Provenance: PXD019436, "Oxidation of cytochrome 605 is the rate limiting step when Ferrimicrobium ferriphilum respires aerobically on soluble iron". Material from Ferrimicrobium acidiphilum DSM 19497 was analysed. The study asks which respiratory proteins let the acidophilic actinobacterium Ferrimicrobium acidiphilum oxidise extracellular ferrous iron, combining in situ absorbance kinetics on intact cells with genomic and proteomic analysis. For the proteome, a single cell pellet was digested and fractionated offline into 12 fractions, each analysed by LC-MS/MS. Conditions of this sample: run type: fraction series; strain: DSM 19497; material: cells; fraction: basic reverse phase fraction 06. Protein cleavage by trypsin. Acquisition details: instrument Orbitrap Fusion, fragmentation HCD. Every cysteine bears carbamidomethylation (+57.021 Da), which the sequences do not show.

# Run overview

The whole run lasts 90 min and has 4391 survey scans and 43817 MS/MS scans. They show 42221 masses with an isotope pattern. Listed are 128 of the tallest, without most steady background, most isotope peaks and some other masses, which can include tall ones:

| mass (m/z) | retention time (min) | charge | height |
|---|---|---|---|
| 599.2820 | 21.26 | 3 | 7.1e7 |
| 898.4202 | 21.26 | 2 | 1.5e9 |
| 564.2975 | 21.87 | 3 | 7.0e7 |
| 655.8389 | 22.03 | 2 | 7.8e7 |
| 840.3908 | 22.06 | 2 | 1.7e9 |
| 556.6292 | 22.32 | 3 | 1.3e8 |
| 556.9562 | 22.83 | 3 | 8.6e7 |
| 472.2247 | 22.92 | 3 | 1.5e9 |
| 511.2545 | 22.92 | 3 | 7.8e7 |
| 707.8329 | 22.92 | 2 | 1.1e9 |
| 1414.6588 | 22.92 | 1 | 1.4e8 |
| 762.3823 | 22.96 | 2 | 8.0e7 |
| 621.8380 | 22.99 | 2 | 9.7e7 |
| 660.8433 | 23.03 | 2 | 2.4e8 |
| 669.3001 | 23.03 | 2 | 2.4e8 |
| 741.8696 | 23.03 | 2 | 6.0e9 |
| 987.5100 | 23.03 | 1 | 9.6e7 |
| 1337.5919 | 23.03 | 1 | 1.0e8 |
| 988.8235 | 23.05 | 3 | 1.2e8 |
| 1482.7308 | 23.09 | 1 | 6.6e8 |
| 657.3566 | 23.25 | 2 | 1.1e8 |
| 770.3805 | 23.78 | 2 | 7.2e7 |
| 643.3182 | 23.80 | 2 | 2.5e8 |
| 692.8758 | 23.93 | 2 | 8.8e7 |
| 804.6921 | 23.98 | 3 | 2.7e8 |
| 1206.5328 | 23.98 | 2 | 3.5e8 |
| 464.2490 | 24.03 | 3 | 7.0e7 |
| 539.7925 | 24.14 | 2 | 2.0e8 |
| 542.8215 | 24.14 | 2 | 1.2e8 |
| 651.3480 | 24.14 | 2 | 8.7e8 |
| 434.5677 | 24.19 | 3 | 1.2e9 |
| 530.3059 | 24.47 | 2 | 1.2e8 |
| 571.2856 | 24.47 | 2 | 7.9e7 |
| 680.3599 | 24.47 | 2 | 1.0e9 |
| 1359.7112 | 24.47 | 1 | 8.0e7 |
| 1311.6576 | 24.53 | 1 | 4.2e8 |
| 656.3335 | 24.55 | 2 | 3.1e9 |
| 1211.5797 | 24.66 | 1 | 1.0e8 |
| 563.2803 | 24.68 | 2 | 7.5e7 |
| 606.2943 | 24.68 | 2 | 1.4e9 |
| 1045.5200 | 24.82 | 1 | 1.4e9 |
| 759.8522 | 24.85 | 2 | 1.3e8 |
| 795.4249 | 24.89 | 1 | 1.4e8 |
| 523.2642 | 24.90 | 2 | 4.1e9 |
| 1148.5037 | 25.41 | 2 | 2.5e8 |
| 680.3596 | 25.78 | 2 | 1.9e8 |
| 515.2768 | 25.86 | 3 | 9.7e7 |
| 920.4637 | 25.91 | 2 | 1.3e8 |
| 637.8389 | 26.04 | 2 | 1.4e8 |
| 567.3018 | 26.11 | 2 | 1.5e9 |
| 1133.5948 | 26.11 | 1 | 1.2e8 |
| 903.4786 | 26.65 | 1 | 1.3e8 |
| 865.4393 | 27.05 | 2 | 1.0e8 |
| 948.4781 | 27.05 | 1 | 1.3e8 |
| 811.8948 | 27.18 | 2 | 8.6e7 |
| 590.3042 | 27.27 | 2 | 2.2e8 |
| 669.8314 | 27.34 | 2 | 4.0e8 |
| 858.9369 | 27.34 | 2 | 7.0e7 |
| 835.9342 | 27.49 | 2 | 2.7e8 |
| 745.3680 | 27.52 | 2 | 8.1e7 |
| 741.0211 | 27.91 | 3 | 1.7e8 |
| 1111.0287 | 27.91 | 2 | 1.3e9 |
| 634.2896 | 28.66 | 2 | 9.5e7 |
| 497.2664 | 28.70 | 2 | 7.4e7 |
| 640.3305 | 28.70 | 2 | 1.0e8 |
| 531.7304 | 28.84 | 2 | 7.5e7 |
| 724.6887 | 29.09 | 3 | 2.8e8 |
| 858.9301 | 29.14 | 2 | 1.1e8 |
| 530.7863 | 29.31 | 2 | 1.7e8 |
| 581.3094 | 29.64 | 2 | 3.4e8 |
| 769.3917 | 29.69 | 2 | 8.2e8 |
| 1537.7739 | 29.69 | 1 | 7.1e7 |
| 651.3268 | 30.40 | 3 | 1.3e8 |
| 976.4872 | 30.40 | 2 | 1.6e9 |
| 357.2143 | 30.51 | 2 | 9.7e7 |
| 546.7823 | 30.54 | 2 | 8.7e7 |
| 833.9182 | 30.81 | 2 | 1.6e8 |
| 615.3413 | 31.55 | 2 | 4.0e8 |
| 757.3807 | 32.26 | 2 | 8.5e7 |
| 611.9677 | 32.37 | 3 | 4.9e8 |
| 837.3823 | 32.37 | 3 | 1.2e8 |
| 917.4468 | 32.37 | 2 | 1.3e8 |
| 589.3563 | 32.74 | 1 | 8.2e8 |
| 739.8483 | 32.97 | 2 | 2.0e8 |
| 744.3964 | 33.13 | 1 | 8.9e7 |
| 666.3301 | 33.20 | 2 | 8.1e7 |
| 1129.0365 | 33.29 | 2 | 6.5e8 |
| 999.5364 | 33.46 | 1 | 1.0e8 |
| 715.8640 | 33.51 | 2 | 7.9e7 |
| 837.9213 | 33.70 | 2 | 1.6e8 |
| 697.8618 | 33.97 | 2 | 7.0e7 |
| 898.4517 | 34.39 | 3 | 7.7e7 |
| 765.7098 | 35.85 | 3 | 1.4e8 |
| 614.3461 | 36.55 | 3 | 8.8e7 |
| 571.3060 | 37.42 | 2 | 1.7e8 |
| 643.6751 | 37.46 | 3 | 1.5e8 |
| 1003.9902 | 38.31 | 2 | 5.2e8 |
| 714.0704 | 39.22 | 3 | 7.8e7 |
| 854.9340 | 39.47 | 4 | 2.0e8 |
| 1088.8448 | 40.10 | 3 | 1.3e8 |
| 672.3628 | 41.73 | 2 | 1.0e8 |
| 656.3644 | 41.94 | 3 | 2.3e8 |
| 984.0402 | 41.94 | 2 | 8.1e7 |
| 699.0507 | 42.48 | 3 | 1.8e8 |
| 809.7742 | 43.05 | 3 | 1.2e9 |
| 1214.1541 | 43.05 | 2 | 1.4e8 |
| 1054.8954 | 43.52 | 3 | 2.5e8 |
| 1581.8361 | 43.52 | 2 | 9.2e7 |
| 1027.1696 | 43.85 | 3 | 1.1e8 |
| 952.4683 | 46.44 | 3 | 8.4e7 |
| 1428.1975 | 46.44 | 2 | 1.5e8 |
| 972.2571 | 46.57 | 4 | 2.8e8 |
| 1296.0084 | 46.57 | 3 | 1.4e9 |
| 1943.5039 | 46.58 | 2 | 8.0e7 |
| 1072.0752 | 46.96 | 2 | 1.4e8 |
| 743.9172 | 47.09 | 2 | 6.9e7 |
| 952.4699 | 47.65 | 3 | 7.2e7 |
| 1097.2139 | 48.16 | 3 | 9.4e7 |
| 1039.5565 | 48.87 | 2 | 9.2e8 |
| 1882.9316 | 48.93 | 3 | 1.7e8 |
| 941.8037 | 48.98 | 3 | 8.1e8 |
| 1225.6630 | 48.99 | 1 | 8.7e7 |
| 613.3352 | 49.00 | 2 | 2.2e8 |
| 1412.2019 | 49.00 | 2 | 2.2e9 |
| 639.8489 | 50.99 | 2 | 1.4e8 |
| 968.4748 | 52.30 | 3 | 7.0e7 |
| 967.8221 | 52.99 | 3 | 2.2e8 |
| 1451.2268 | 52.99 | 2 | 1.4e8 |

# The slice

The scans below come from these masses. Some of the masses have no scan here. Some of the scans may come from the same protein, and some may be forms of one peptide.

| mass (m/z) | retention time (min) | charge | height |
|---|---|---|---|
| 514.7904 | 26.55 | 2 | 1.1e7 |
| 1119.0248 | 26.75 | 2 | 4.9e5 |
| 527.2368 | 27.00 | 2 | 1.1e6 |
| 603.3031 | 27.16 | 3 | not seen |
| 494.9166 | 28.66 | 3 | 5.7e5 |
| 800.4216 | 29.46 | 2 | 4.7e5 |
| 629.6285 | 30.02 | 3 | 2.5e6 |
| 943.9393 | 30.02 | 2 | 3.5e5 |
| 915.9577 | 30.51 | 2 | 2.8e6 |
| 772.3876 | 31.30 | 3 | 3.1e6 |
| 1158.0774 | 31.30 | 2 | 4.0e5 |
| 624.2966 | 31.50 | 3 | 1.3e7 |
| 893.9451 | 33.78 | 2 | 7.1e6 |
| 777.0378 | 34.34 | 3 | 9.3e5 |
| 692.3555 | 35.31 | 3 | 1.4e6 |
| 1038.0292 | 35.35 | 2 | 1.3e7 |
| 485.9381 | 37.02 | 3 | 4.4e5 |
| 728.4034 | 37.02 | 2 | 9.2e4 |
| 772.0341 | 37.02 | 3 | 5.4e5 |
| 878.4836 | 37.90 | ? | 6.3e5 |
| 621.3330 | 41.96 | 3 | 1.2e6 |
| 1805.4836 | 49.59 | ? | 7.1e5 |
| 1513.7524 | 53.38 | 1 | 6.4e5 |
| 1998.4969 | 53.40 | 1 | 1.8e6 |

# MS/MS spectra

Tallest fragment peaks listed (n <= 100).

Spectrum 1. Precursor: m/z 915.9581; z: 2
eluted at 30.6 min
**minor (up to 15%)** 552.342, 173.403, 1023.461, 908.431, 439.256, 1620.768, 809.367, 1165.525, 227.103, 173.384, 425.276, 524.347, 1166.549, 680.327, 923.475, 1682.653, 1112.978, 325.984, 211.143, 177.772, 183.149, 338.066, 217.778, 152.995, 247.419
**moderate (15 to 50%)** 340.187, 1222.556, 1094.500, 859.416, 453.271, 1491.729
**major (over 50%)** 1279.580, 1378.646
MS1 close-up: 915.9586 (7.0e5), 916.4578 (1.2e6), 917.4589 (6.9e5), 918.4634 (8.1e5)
Fragment ions:
- y6, 680.327
- y7, 809.367
- y8, 908.431
- y9, 1023.461
- y10, 1094.500
- y11, 1165.525
- y12, 1222.556
- y13, 1279.580
- y14, 1378.646
- y15, 1491.729
- y16, 1620.768
- y17^2, 859.416
- b2, 211.143
- b3, 340.187
- b4, 453.271
- b5, 552.342
- b10, 923.475
- a2, 183.149
- a4, 425.276
- a5, 524.347
- PE internal, 227.103
- PEIV internal, 439.256
Best candidate: IPEIVGGAADVESSTETR
Confidence: confident
Competing matches: n/a
From: Transketolase (tkt1, A0A0D8FXP6)

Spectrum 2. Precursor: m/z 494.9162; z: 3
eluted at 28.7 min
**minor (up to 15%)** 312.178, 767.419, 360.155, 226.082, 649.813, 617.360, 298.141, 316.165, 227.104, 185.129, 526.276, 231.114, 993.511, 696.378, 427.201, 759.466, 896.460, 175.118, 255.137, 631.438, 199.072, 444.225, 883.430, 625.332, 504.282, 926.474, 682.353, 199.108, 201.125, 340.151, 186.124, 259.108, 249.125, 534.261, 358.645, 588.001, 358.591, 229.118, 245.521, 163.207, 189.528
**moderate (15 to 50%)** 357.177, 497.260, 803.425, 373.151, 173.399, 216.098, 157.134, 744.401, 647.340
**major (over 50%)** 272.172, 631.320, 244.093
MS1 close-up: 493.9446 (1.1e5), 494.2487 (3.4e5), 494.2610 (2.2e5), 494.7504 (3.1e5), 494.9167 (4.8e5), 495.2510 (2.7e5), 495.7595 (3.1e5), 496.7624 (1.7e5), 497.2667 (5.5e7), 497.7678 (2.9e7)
Fragment ions:
- y1, 175.118
- y2, 312.178
- y3, 427.201
- y4, 526.276
- y5, 625.332
- y6, 696.378
- y7, 767.419
- y8, 896.460
- y9, 993.511
- y9^2, 497.260
- b2-H2O, 259.108
- b3-H2O, 373.151
- a2, 249.125
Best candidate: EFNVPEAAVVDHR
Confidence: confident
Competing matches: n/a
From: Transketolase (tkt1, A0A0D8FXP6)

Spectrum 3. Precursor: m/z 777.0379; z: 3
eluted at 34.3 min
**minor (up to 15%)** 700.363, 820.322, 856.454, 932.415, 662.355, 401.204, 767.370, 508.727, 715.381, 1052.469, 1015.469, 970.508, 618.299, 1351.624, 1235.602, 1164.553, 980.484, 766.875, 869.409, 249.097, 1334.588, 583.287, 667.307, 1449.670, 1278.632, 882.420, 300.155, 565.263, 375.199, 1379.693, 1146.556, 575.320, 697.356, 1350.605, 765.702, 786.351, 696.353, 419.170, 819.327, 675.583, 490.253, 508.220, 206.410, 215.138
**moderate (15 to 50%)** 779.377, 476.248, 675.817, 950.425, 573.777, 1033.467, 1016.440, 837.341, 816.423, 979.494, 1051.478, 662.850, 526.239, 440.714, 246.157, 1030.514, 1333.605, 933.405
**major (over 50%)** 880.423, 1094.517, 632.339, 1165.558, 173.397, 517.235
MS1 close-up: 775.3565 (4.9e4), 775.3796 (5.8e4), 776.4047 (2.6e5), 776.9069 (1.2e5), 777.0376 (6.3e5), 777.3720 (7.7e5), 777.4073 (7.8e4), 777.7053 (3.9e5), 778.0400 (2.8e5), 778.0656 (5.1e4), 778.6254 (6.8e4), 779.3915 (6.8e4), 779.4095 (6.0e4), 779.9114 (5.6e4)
Fragment ions:
- y2, 246.157
- y3, 375.199
- y4, 476.248
- y5, 575.320
- y6, 632.339
- y7, 779.377
- y8, 880.423
- y8^2, 440.714
- y9, 979.494
- y9^2, 490.253
- y10, 1094.517
- y11, 1165.558
- y11^2, 583.287
- y12, 1278.632
- y13, 1379.693
- b7, 837.341
- b7^2, 419.170
- b8, 950.425
- b9, 1051.478
- b9^2, 526.239
- b10, 1164.553
- b11, 1235.602
- b11^2, 618.299
- b12, 1350.605
- b12^2, 675.817
- b13, 1449.670
- y7-CH4SO, 715.381
- y8-CH4SO, 816.423
- y10-CH4SO, 1030.514
- b2-NH3, 249.097
- b7-H2O, 819.327
- b7-NH3, 820.322
- b8-H2O, 932.415
- b8-NH3, 933.405
- b9-H2O, 1033.467
- b9-H2O^2, 517.235
- b10-H2O, 1146.556
- b10-H2O^2, 573.777
- b12-NH3, 1333.605
- b12-NH3^2, 667.307
- b14-H2O^2, 766.875
- b14-NH3^2, 767.370
- IT internal, 215.138
- LAD internal, 300.155
- TLAD internal, 401.204
Best candidate: QHPSEEEITLADVTM[Oxidation]GVTEAR
Confidence: confident
Competing matches: n/a
From: Orc1-like AAA ATPase domain-containing protein (FEAC_20330, A0A0D8FSQ2)

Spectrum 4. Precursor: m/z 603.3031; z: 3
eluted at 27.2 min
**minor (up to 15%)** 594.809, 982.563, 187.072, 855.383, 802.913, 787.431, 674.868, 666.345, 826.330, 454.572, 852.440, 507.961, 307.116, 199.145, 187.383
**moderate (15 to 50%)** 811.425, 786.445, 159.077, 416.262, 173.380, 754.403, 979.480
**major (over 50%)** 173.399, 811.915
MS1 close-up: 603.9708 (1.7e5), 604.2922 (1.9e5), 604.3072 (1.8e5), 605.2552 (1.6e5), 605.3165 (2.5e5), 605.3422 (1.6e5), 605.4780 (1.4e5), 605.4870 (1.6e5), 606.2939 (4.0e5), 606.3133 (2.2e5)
Fragment ions:
- y4, 416.262
- y7, 786.445
- y9, 982.563
- y12^2, 674.868
- y15^2, 811.425
- b2, 187.072
- b8, 826.330
- y12-NH3^2, 666.345
- y15-NH3^2, 802.913
- a2, 159.077
Best candidate: GEDGTTHQPVEQLAGLR
Confidence: probable
Competing matches: n/a
From: Transketolase (tkt1, A0A0D8FXP6)

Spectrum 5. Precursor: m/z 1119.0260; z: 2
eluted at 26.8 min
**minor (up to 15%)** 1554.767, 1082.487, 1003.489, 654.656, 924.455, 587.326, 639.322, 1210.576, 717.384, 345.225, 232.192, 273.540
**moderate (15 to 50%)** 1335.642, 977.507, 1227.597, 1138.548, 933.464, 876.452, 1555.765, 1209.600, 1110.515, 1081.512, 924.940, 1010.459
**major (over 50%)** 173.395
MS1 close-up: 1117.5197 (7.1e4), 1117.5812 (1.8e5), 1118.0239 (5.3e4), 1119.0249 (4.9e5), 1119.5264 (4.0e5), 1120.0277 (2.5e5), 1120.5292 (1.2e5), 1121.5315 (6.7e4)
Fragment ions: none
Best candidate: unidentified

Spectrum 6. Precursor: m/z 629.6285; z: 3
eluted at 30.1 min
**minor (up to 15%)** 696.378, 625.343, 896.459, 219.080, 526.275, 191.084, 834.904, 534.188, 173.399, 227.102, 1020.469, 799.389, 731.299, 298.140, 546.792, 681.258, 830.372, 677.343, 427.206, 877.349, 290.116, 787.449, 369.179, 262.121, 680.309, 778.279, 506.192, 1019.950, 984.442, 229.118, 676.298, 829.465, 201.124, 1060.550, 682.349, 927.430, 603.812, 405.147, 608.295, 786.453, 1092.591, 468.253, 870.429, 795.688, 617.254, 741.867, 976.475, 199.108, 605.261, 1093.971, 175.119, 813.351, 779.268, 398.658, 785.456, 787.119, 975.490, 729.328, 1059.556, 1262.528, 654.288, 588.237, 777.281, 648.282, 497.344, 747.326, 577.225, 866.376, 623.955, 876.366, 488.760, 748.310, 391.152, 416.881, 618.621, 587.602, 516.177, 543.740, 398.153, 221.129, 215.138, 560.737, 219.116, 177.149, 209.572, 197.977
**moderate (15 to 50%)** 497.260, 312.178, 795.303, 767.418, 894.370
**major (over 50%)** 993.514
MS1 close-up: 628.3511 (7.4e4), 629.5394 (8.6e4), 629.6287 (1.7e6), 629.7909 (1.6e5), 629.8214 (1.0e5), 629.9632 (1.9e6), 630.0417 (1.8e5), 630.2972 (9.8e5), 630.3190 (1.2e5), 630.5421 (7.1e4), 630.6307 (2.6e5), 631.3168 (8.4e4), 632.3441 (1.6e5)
Against scan 2, this peptide measures about 404.14 Da heavier. Recurring here: that scan's y3, y4, y5, y6, y7, y8, y9 and y9^2.
Fragment ions:
- y1, 175.119
- y2, 312.178
- y3, 427.206
- y4, 526.275
- y5, 625.343
- y6, 696.378
- y7, 767.418
- y8, 896.459
- y9, 993.514
- y9^2, 497.260
- y10, 1092.591
- y10^2, 546.792
- y11^2, 603.812
- y12^2, 677.343
- y13^2, 741.867
- y14^2, 799.389
- y15^2, 834.904
- y16^2, 870.429
- b2, 219.080
- b3, 290.116
- b4, 405.147
- b5, 534.188
- b6, 681.258
- b7, 795.303
- b8, 894.370
- b12, 1262.528
- y9-H2O, 975.490
- y9-NH3, 976.475
- b5-H2O, 516.177
- b6-CH4SO, 617.254
- b7-CH4SO, 731.299
- b7-H2O, 777.281
- b7-NH3, 778.279
- b8-CH4SO, 830.372
- b8-H2O, 876.366
- b8-NH3, 877.349
- a2, 191.084
- a3, 262.121
- a5, 506.192
- a8, 866.376
- parent-CH4SO^3, 608.295
- parent-NH3^3, 623.955
- PE-CO internal, 199.108
- PE internal, 227.102
- PEA internal, 298.140
- PEAA internal, 369.179
Best candidate: M[Oxidation]AADEFNVPEAAVVDHR
Confidence: confident
Competing matches: n/a
From: Transketolase (tkt1, A0A0D8FXP6)

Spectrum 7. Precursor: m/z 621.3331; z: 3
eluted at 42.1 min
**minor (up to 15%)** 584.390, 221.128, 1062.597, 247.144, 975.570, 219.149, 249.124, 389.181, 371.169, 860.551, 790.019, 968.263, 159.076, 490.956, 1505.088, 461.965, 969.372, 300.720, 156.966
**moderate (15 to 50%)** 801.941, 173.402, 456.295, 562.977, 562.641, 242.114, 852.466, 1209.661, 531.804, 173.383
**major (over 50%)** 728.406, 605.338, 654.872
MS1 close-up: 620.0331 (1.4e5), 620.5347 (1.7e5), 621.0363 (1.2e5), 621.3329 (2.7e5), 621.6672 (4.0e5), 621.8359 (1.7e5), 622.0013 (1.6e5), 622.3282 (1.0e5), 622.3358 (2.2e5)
Fragment ions:
- y4, 456.295
- y5, 584.390
- y8, 975.570
- y9, 1062.597
- y9^2, 531.804
- y10, 1209.661
- y10^2, 605.338
- y11^2, 654.872
- y12^2, 728.406
- y13^2, 801.941
- y14^2, 852.466
- b2, 159.076
- b3-H2O, 242.114
- b4-H2O, 389.181
- FV-CO internal, 219.149
- TF-CO internal, 221.128
- FV internal, 247.144
- TF internal, 249.124
Best candidate: ASTFFVFSDYLKPALR
Confidence: confident
Competing matches: n/a
From: Transketolase (tkt1, A0A0D8FXP6)

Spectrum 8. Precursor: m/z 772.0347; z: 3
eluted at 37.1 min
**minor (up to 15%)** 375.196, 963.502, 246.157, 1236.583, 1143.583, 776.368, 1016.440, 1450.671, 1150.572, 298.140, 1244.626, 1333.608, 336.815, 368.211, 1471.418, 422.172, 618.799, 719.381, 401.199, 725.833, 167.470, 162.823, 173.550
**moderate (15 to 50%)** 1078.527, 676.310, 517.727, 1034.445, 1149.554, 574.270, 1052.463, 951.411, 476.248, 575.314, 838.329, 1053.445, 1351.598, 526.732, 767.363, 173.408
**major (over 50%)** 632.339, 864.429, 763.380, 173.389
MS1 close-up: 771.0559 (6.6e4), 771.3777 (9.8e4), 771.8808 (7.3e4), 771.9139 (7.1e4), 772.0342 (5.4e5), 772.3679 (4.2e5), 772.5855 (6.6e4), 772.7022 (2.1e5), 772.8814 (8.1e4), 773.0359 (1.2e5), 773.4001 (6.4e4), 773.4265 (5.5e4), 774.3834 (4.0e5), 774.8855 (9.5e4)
Relative to scan 3, this peptide measures about 15.01 Da lighter. Recurring here: scan 3's y2, y3, y4, y5 and y6.
Fragment ions:
- y2, 246.157
- y3, 375.196
- y4, 476.248
- y5, 575.314
- y6, 632.339
- y7, 763.380
- y8, 864.429
- y9, 963.502
- y10, 1078.527
- y11, 1149.554
- b7, 838.329
- b8, 951.411
- b9, 1052.463
- b9^2, 526.732
- b11, 1236.583
- b11^2, 618.799
- b12, 1351.598
- b12^2, 676.310
- b13, 1450.671
- b13^2, 725.833
- b14^2, 776.368
- y12-H2O, 1244.626
- b9-H2O, 1034.445
- b9-H2O^2, 517.727
- b10-H2O^2, 574.270
- b12-H2O, 1333.608
- b14-H2O^2, 767.363
Best candidate: Q[Deamidated]HPSEEEITLADVTMGVTEAR
Confidence: probable
Competing matches: n/a
From: Orc1-like AAA ATPase domain-containing protein (FEAC_20330, A0A0D8FSQ2)

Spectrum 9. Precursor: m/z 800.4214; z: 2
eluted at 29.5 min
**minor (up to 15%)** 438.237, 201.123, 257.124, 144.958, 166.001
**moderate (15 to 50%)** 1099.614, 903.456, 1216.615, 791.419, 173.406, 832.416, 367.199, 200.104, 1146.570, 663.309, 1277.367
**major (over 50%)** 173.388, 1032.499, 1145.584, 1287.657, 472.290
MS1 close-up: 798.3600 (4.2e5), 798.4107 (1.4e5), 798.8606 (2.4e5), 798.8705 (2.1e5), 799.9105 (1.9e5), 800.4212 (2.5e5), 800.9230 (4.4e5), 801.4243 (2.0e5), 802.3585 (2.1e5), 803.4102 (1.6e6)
Fragment ions:
- y4, 472.290
- y8, 832.416
- y9, 903.456
- y10, 1032.499
- y11, 1145.584
- y12, 1216.615
- y13, 1287.657
- b2, 200.104
- b4-NH3, 367.199
- b5-NH3, 438.237
- parent-H2O^2, 791.419
- SL internal, 201.123
Best candidate: QAIAAIEAGTSDPSLR
Confidence: confident
Competing matches: n/a
From: Anaerobic benzoate catabolism transcriptional regulator (FEAC_29510, A0A0D8FPX0)

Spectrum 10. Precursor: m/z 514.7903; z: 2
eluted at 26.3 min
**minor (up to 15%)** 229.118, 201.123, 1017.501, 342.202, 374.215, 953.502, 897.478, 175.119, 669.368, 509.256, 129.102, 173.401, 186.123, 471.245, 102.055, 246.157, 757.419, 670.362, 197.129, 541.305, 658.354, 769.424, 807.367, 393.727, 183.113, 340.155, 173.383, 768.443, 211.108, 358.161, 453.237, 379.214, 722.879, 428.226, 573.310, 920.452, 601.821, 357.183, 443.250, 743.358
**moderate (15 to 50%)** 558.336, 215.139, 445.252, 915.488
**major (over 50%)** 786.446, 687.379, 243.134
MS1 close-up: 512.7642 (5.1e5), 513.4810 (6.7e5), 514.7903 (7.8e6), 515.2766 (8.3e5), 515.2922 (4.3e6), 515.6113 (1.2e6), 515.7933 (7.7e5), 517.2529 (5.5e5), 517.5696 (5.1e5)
Fragment ions:
- y1, 175.119
- y2, 246.157
- y3, 374.215
- y4, 445.252
- y5, 558.336
- y6, 687.379
- y7, 786.446
- y7^2, 393.727
- y8, 915.488
- b2, 243.134
- b3, 342.202
- b4, 471.245
- y4-NH3, 428.226
- y5-NH3, 541.305
- y6-H2O, 669.368
- y7-H2O, 768.443
- y7-NH3, 769.424
- y8-H2O, 897.478
- b4-H2O, 453.237
- a2, 215.139
- a4, 443.250
- EV-CO internal, 201.123
- EV-H2O internal, 211.108
- EV internal, 229.118
- EVE internal, 358.161
- Imm-E, 102.055
Best candidate: LEVELAQAR
Confidence: confident
Competing matches: n/a
From: Cell wall synthesis protein Wag31 (FEAC_18950, A0A0D8FTG4)

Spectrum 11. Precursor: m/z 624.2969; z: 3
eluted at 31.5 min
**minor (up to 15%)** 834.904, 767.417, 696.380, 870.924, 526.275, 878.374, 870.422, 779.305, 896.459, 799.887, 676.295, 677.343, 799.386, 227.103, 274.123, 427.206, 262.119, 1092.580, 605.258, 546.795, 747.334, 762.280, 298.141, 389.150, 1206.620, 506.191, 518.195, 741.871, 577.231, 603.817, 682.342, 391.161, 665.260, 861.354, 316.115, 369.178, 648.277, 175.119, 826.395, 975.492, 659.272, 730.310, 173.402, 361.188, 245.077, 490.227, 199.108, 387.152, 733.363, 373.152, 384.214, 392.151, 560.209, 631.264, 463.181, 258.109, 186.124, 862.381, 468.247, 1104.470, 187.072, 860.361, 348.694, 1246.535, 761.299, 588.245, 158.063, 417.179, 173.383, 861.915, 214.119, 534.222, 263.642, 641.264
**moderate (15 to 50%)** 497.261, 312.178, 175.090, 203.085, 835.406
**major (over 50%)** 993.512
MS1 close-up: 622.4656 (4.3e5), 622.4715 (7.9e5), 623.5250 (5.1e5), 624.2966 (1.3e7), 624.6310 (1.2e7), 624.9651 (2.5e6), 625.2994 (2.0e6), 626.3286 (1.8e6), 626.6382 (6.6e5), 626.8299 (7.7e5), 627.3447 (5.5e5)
Compared with scan 6, this peptide measures about 15.99 Da lighter. Shared peaks include that scan's y9^2, y10, y10^2, y11^2, y13^2, y14^2, y15^2 and y16^2. Moved by the same mass: that scan's b2 to 203.085, b3 to 274.123, b4 to 389.150, b5 to 518.195, b6 to 665.260.
Fragment ions:
- y1, 175.119
- y2, 312.178
- y3, 427.206
- y4, 526.275
- y4^2, 263.642
- y6, 696.380
- y6^2, 348.694
- y7, 767.417
- y7^2, 384.214
- y8, 896.459
- y9, 993.512
- y9^2, 497.261
- y10, 1092.580
- y10^2, 546.795
- y11, 1206.620
- y11^2, 603.817
- y13^2, 741.871
- y14^2, 799.386
- y15^2, 834.904
- y16^2, 870.422
- b2, 203.085
- b3, 274.123
- b4, 389.150
- b5, 518.195
- b6, 665.260
- b7, 779.305
- b8, 878.374
- b10, 1104.470
- b12, 1246.535
- y13-NH3^2, 733.363
- y15-NH3^2, 826.395
- y16-NH3^2, 861.915
- b7-H2O, 761.299
- b7-NH3, 762.280
- b8-H2O, 860.361
- b8-NH3, 861.354
- a2, 175.090
- NV-CO internal, 186.124
- AD internal, 187.072
- PE-CO internal, 199.108
- NV internal, 214.119
- PE internal, 227.103
- DE internal, 245.077
- AAD internal, 258.109
- FN internal, 262.119
- PEA internal, 298.141
- ADE internal, 316.115
- FNV internal, 361.188
- PEAA internal, 369.178
- EFN-H2O internal, 373.152
- AADE internal, 387.152
- EFN internal, 391.161
- ADEF internal, 463.181
- PEAAV internal, 468.247
- EFNV internal, 490.227
- DEFN internal, 506.191
- y14^2 isotope, 799.887
- y15^2 isotope, 835.406
- y16^2 isotope, 870.924
Best candidate: MAADEFNVPEAAVVDHR
Confidence: confident
Competing matches: n/a
From: Transketolase (tkt1, A0A0D8FXP6)

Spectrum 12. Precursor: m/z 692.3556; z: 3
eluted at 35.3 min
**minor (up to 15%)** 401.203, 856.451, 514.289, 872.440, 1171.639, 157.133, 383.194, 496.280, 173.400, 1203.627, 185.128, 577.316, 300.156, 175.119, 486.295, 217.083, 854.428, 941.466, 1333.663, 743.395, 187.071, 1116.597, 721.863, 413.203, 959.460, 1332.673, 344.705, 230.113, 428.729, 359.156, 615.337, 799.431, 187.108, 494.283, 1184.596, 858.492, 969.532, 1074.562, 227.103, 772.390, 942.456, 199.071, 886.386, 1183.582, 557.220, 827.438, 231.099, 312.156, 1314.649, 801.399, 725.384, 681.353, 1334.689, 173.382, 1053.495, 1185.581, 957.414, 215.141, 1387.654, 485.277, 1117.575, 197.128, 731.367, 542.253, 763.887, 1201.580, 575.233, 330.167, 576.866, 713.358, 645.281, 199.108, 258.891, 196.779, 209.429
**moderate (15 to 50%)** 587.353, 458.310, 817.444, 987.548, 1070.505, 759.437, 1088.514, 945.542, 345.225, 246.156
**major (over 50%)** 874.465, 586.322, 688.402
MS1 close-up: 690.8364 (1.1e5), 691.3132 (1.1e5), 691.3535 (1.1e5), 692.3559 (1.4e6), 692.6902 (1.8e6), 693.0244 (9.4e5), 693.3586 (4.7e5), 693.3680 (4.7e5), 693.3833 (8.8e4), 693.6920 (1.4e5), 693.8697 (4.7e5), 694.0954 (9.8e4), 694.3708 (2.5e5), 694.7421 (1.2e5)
Fragment ions:
- y1, 175.119
- y2, 246.156
- y3, 345.225
- y4, 458.310
- y5, 587.353
- y6, 688.402
- y6^2, 344.705
- y7, 817.444
- y8, 874.465
- y9, 987.548
- y9^2, 494.283
- y10, 1116.597
- y11, 1203.627
- y12, 1332.673
- b2, 185.128
- b3, 300.156
- b4, 401.203
- b5, 514.289
- b6, 615.337
- b7, 743.395
- b8, 872.440
- b9, 959.460
- b10, 1088.514
- b13, 1387.654
- y7-H2O, 799.431
- y8-H2O, 856.451
- y8-H2O^2, 428.729
- y9-H2O, 969.532
- y9-H2O^2, 485.277
- y12-H2O, 1314.649
- y13-H2O^2, 721.863
- y14-H2O^2, 772.390
- b4-H2O, 383.194
- b5-H2O, 496.280
- b7-H2O, 725.384
- b8-H2O, 854.428
- b9-H2O, 941.466
- b9-NH3, 942.456
- b10-H2O, 1070.505
- b11-H2O, 1183.582
- a2, 157.133
- a5, 486.295
- GE internal, 187.071
- TI-H2O internal, 197.128
- DT-H2O internal, 199.071
- TI internal, 215.141
- DT internal, 217.083
- TQ internal, 230.113
- ET internal, 231.099
- LDT-H2O internal, 312.156
- LDT internal, 330.167
- TQE internal, 359.156
Best candidate: ALDTITQESELGETELVAR
Confidence: confident
Competing matches: n/a
From: Cell wall synthesis protein Wag31 (FEAC_18950, A0A0D8FTG4)

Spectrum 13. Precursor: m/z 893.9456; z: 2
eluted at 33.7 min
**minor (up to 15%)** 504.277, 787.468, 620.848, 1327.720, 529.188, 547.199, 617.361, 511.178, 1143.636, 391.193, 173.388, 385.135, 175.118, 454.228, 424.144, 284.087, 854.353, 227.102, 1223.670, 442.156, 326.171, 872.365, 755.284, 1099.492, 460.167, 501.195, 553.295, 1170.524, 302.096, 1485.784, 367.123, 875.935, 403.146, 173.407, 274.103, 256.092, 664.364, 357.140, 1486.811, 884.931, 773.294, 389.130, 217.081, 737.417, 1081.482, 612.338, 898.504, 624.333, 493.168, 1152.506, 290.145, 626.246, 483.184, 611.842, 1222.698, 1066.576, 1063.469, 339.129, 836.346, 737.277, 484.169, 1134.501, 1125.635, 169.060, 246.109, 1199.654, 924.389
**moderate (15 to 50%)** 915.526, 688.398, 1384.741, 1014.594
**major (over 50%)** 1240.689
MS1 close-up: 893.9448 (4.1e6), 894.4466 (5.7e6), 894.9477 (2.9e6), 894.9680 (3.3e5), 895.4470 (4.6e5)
Fragment ions:
- y1, 175.118
- y2, 290.145
- y3, 391.193
- y4, 504.277
- y5, 617.361
- y6, 688.398
- y7, 787.468
- y8, 915.526
- y9, 1014.594
- y10, 1143.636
- y11, 1240.689
- y11^2, 620.848
- y12, 1327.720
- y12^2, 664.364
- y13, 1384.741
- y14, 1485.784
- b3, 302.096
- b4, 403.146
- b5, 460.167
- b6, 547.199
- b8, 773.294
- b9, 872.365
- b11, 1099.492
- b12, 1170.524
- y8-NH3, 898.504
- y10-H2O, 1125.635
- y11-NH3, 1223.670
- y11-H2O^2, 611.842
- y11-NH3^2, 612.338
- b2-H2O, 169.060
- b3-H2O, 284.087
- b4-H2O, 385.135
- b5-H2O, 442.156
- b6-H2O, 529.188
- b7-H2O, 626.246
- b8-H2O, 755.284
- b9-H2O, 854.353
- b11-H2O, 1081.482
- b12-H2O, 1152.506
- a3, 274.103
- parent-H2O^2, 884.931
- DT internal, 217.081
- PE internal, 227.102
- TGS internal, 246.109
- PEV internal, 326.171
- PEVQ internal, 454.228
- PEVQV internal, 553.295
- PEVQVA internal, 624.333
Best candidate: EGDTGSPEVQVAILTDR
Confidence: confident
Competing matches: n/a
From: Small ribosomal subunit protein uS15 (rpsO, A0A0D8FVU7)

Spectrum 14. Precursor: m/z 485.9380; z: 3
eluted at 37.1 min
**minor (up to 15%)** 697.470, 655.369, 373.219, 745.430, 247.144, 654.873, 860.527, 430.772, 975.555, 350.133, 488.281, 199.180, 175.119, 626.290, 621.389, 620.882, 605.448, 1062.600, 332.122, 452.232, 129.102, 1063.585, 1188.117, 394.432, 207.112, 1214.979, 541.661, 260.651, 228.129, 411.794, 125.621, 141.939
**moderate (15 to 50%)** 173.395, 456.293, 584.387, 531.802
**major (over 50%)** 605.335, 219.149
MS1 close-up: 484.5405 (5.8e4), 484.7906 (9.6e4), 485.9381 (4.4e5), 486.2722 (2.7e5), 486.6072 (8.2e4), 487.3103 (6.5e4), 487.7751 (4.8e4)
Against scan 7, this peptide measures about 406.19 Da lighter. Shared peaks include scan 7's y4, y5, y8, y9, y9^2, y10^2 and y11^2.
Fragment ions:
- y1, 175.119
- y4, 456.293
- y5, 584.387
- y6, 697.470
- y7, 860.527
- y7^2, 430.772
- y8, 975.555
- y8^2, 488.281
- y9, 1062.600
- y9^2, 531.802
- y10^2, 605.335
- y11^2, 654.873
- b2, 247.144
- a2, 219.149
- FSD-H2O internal, 332.122
- FSD internal, 350.133
- y11^2 isotope, 655.369
Best candidate: FVFSDYLKPALR
Confidence: confident
Competing matches: n/a
From: Transketolase (tkt1, A0A0D8FXP6)

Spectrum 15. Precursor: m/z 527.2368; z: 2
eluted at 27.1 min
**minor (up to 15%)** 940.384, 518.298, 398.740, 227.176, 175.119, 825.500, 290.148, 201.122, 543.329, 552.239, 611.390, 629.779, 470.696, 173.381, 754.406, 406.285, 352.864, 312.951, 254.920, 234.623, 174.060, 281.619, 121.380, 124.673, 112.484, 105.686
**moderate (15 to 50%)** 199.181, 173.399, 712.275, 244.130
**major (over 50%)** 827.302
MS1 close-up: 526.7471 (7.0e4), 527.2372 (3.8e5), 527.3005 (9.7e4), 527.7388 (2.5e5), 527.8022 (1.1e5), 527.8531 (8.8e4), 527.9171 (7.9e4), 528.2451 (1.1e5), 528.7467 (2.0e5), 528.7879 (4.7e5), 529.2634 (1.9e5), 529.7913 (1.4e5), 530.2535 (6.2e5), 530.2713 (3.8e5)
Fragment ions:
- y1, 175.119
- y2, 290.148
- y4, 552.239
- y5, 712.275
- y6, 827.302
- y7, 940.384
- y7^2, 470.696
- b2, 227.176
- a2, 199.181
Best candidate: LIDCFDDR
Confidence: confident
Competing matches: n/a
From: Glutamine synthetase (glnA3, A0A0D8FSF7)

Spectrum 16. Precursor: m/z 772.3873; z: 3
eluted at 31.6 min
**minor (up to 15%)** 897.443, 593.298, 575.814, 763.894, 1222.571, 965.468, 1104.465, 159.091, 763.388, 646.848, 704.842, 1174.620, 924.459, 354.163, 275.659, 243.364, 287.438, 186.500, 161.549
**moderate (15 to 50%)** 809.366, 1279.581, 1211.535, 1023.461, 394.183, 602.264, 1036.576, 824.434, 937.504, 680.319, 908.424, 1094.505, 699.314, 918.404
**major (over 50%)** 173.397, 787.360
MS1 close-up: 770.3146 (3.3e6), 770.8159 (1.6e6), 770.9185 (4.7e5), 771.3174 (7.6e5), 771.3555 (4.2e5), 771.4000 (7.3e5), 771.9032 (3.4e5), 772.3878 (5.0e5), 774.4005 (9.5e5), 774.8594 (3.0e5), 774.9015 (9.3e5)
Against scan 1, this peptide measures about 484.24 Da heavier. Shared peaks include scan 1's y6, y7, y8, y9, y10, y12 and y13. Shifted by that mass: that scan's b3 to 824.434 (b8 here), b4 to 937.504 (b9 here), b5 to 1036.576 (b10 here).
Fragment ions:
- y5, 593.298
- y6, 680.319
- y7, 809.366
- y8, 908.424
- y9, 1023.461
- y10, 1094.505
- y12, 1222.571
- y13, 1279.581
- b8, 824.434
- b9, 937.504
- b10, 1036.576
- b12^2, 575.814
- b14^2, 646.848
Best candidate: AAADRIPEIVGGAADVESSTETR
Confidence: confident
Competing matches: n/a
From: Transketolase (tkt1, A0A0D8FXP6)

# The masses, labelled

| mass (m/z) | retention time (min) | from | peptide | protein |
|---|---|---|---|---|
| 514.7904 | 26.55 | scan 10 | LEVELAQAR | Cell wall synthesis protein Wag31 (A0A0D8FTG4) |
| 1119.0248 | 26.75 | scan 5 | no label | - |
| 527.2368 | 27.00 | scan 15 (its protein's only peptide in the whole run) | LIDCFDDR | glnA3 (rests on one peptide) |
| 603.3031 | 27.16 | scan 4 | GEDGTTHQPVEQLAGLR | tkt1 |
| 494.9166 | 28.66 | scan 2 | EFNVPEAAVVDHR | tkt1 |
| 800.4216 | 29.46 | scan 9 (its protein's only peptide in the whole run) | QAIAAIEAGTSDPSLR | Anaerobic benzoate catabolism transcriptional regulator (A0A0D8FPX0) (rests on one peptide) |
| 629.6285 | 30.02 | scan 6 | M[Oxidation]AADEFNVPEAAVVDHR | tkt1 |
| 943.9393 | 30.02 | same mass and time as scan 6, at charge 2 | M[Oxidation]AADEFNVPEAAVVDHR | tkt1 |
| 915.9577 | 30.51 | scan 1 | IPEIVGGAADVESSTETR | tkt1 |
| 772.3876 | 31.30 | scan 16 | AAADRIPEIVGGAADVESSTETR | tkt1 |
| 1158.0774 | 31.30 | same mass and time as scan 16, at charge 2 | AAADRIPEIVGGAADVESSTETR | tkt1 |
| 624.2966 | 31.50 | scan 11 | MAADEFNVPEAAVVDHR | tkt1 |
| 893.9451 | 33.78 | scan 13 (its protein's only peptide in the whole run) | EGDTGSPEVQVAILTDR | rpsO (rests on one peptide) |
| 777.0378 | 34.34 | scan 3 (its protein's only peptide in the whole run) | QHPSEEEITLADVTM[Oxidation]GVTEAR | Orc1-like AAA ATPase domain-containing protein (A0A0D8FSQ2) (rests on one peptide) |
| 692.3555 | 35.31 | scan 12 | ALDTITQESELGETELVAR | Cell wall synthesis protein Wag31 (A0A0D8FTG4) |
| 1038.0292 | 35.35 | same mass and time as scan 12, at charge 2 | ALDTITQESELGETELVAR | Cell wall synthesis protein Wag31 (A0A0D8FTG4) |
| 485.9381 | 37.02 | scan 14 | FVFSDYLKPALR | tkt1 |
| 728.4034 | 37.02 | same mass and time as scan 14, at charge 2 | FVFSDYLKPALR | tkt1 |
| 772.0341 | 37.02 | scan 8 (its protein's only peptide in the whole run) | Q[Deamidated]HPSEEEITLADVTMGVTEAR | Orc1-like AAA ATPase domain-containing protein (A0A0D8FSQ2) (rests on one peptide) |
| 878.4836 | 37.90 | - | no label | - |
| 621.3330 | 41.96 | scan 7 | ASTFFVFSDYLKPALR | tkt1 |
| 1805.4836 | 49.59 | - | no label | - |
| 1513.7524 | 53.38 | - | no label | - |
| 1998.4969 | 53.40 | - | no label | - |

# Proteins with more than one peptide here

- Scans 1, 2, 4, 6, 7, 11, 14 and 16: 7 peptides of Transketolase (tkt1, A0A0D8FXP6). These scans cover residues 145-161, 372-394, 435-450 and 471-487 of its 661 residues.
- Scans 10 and 12: 2 peptides of Cell wall synthesis protein Wag31 (FEAC_18950, A0A0D8FTG4). These scans cover residues 46-54 and 629-647 of its 735 residues.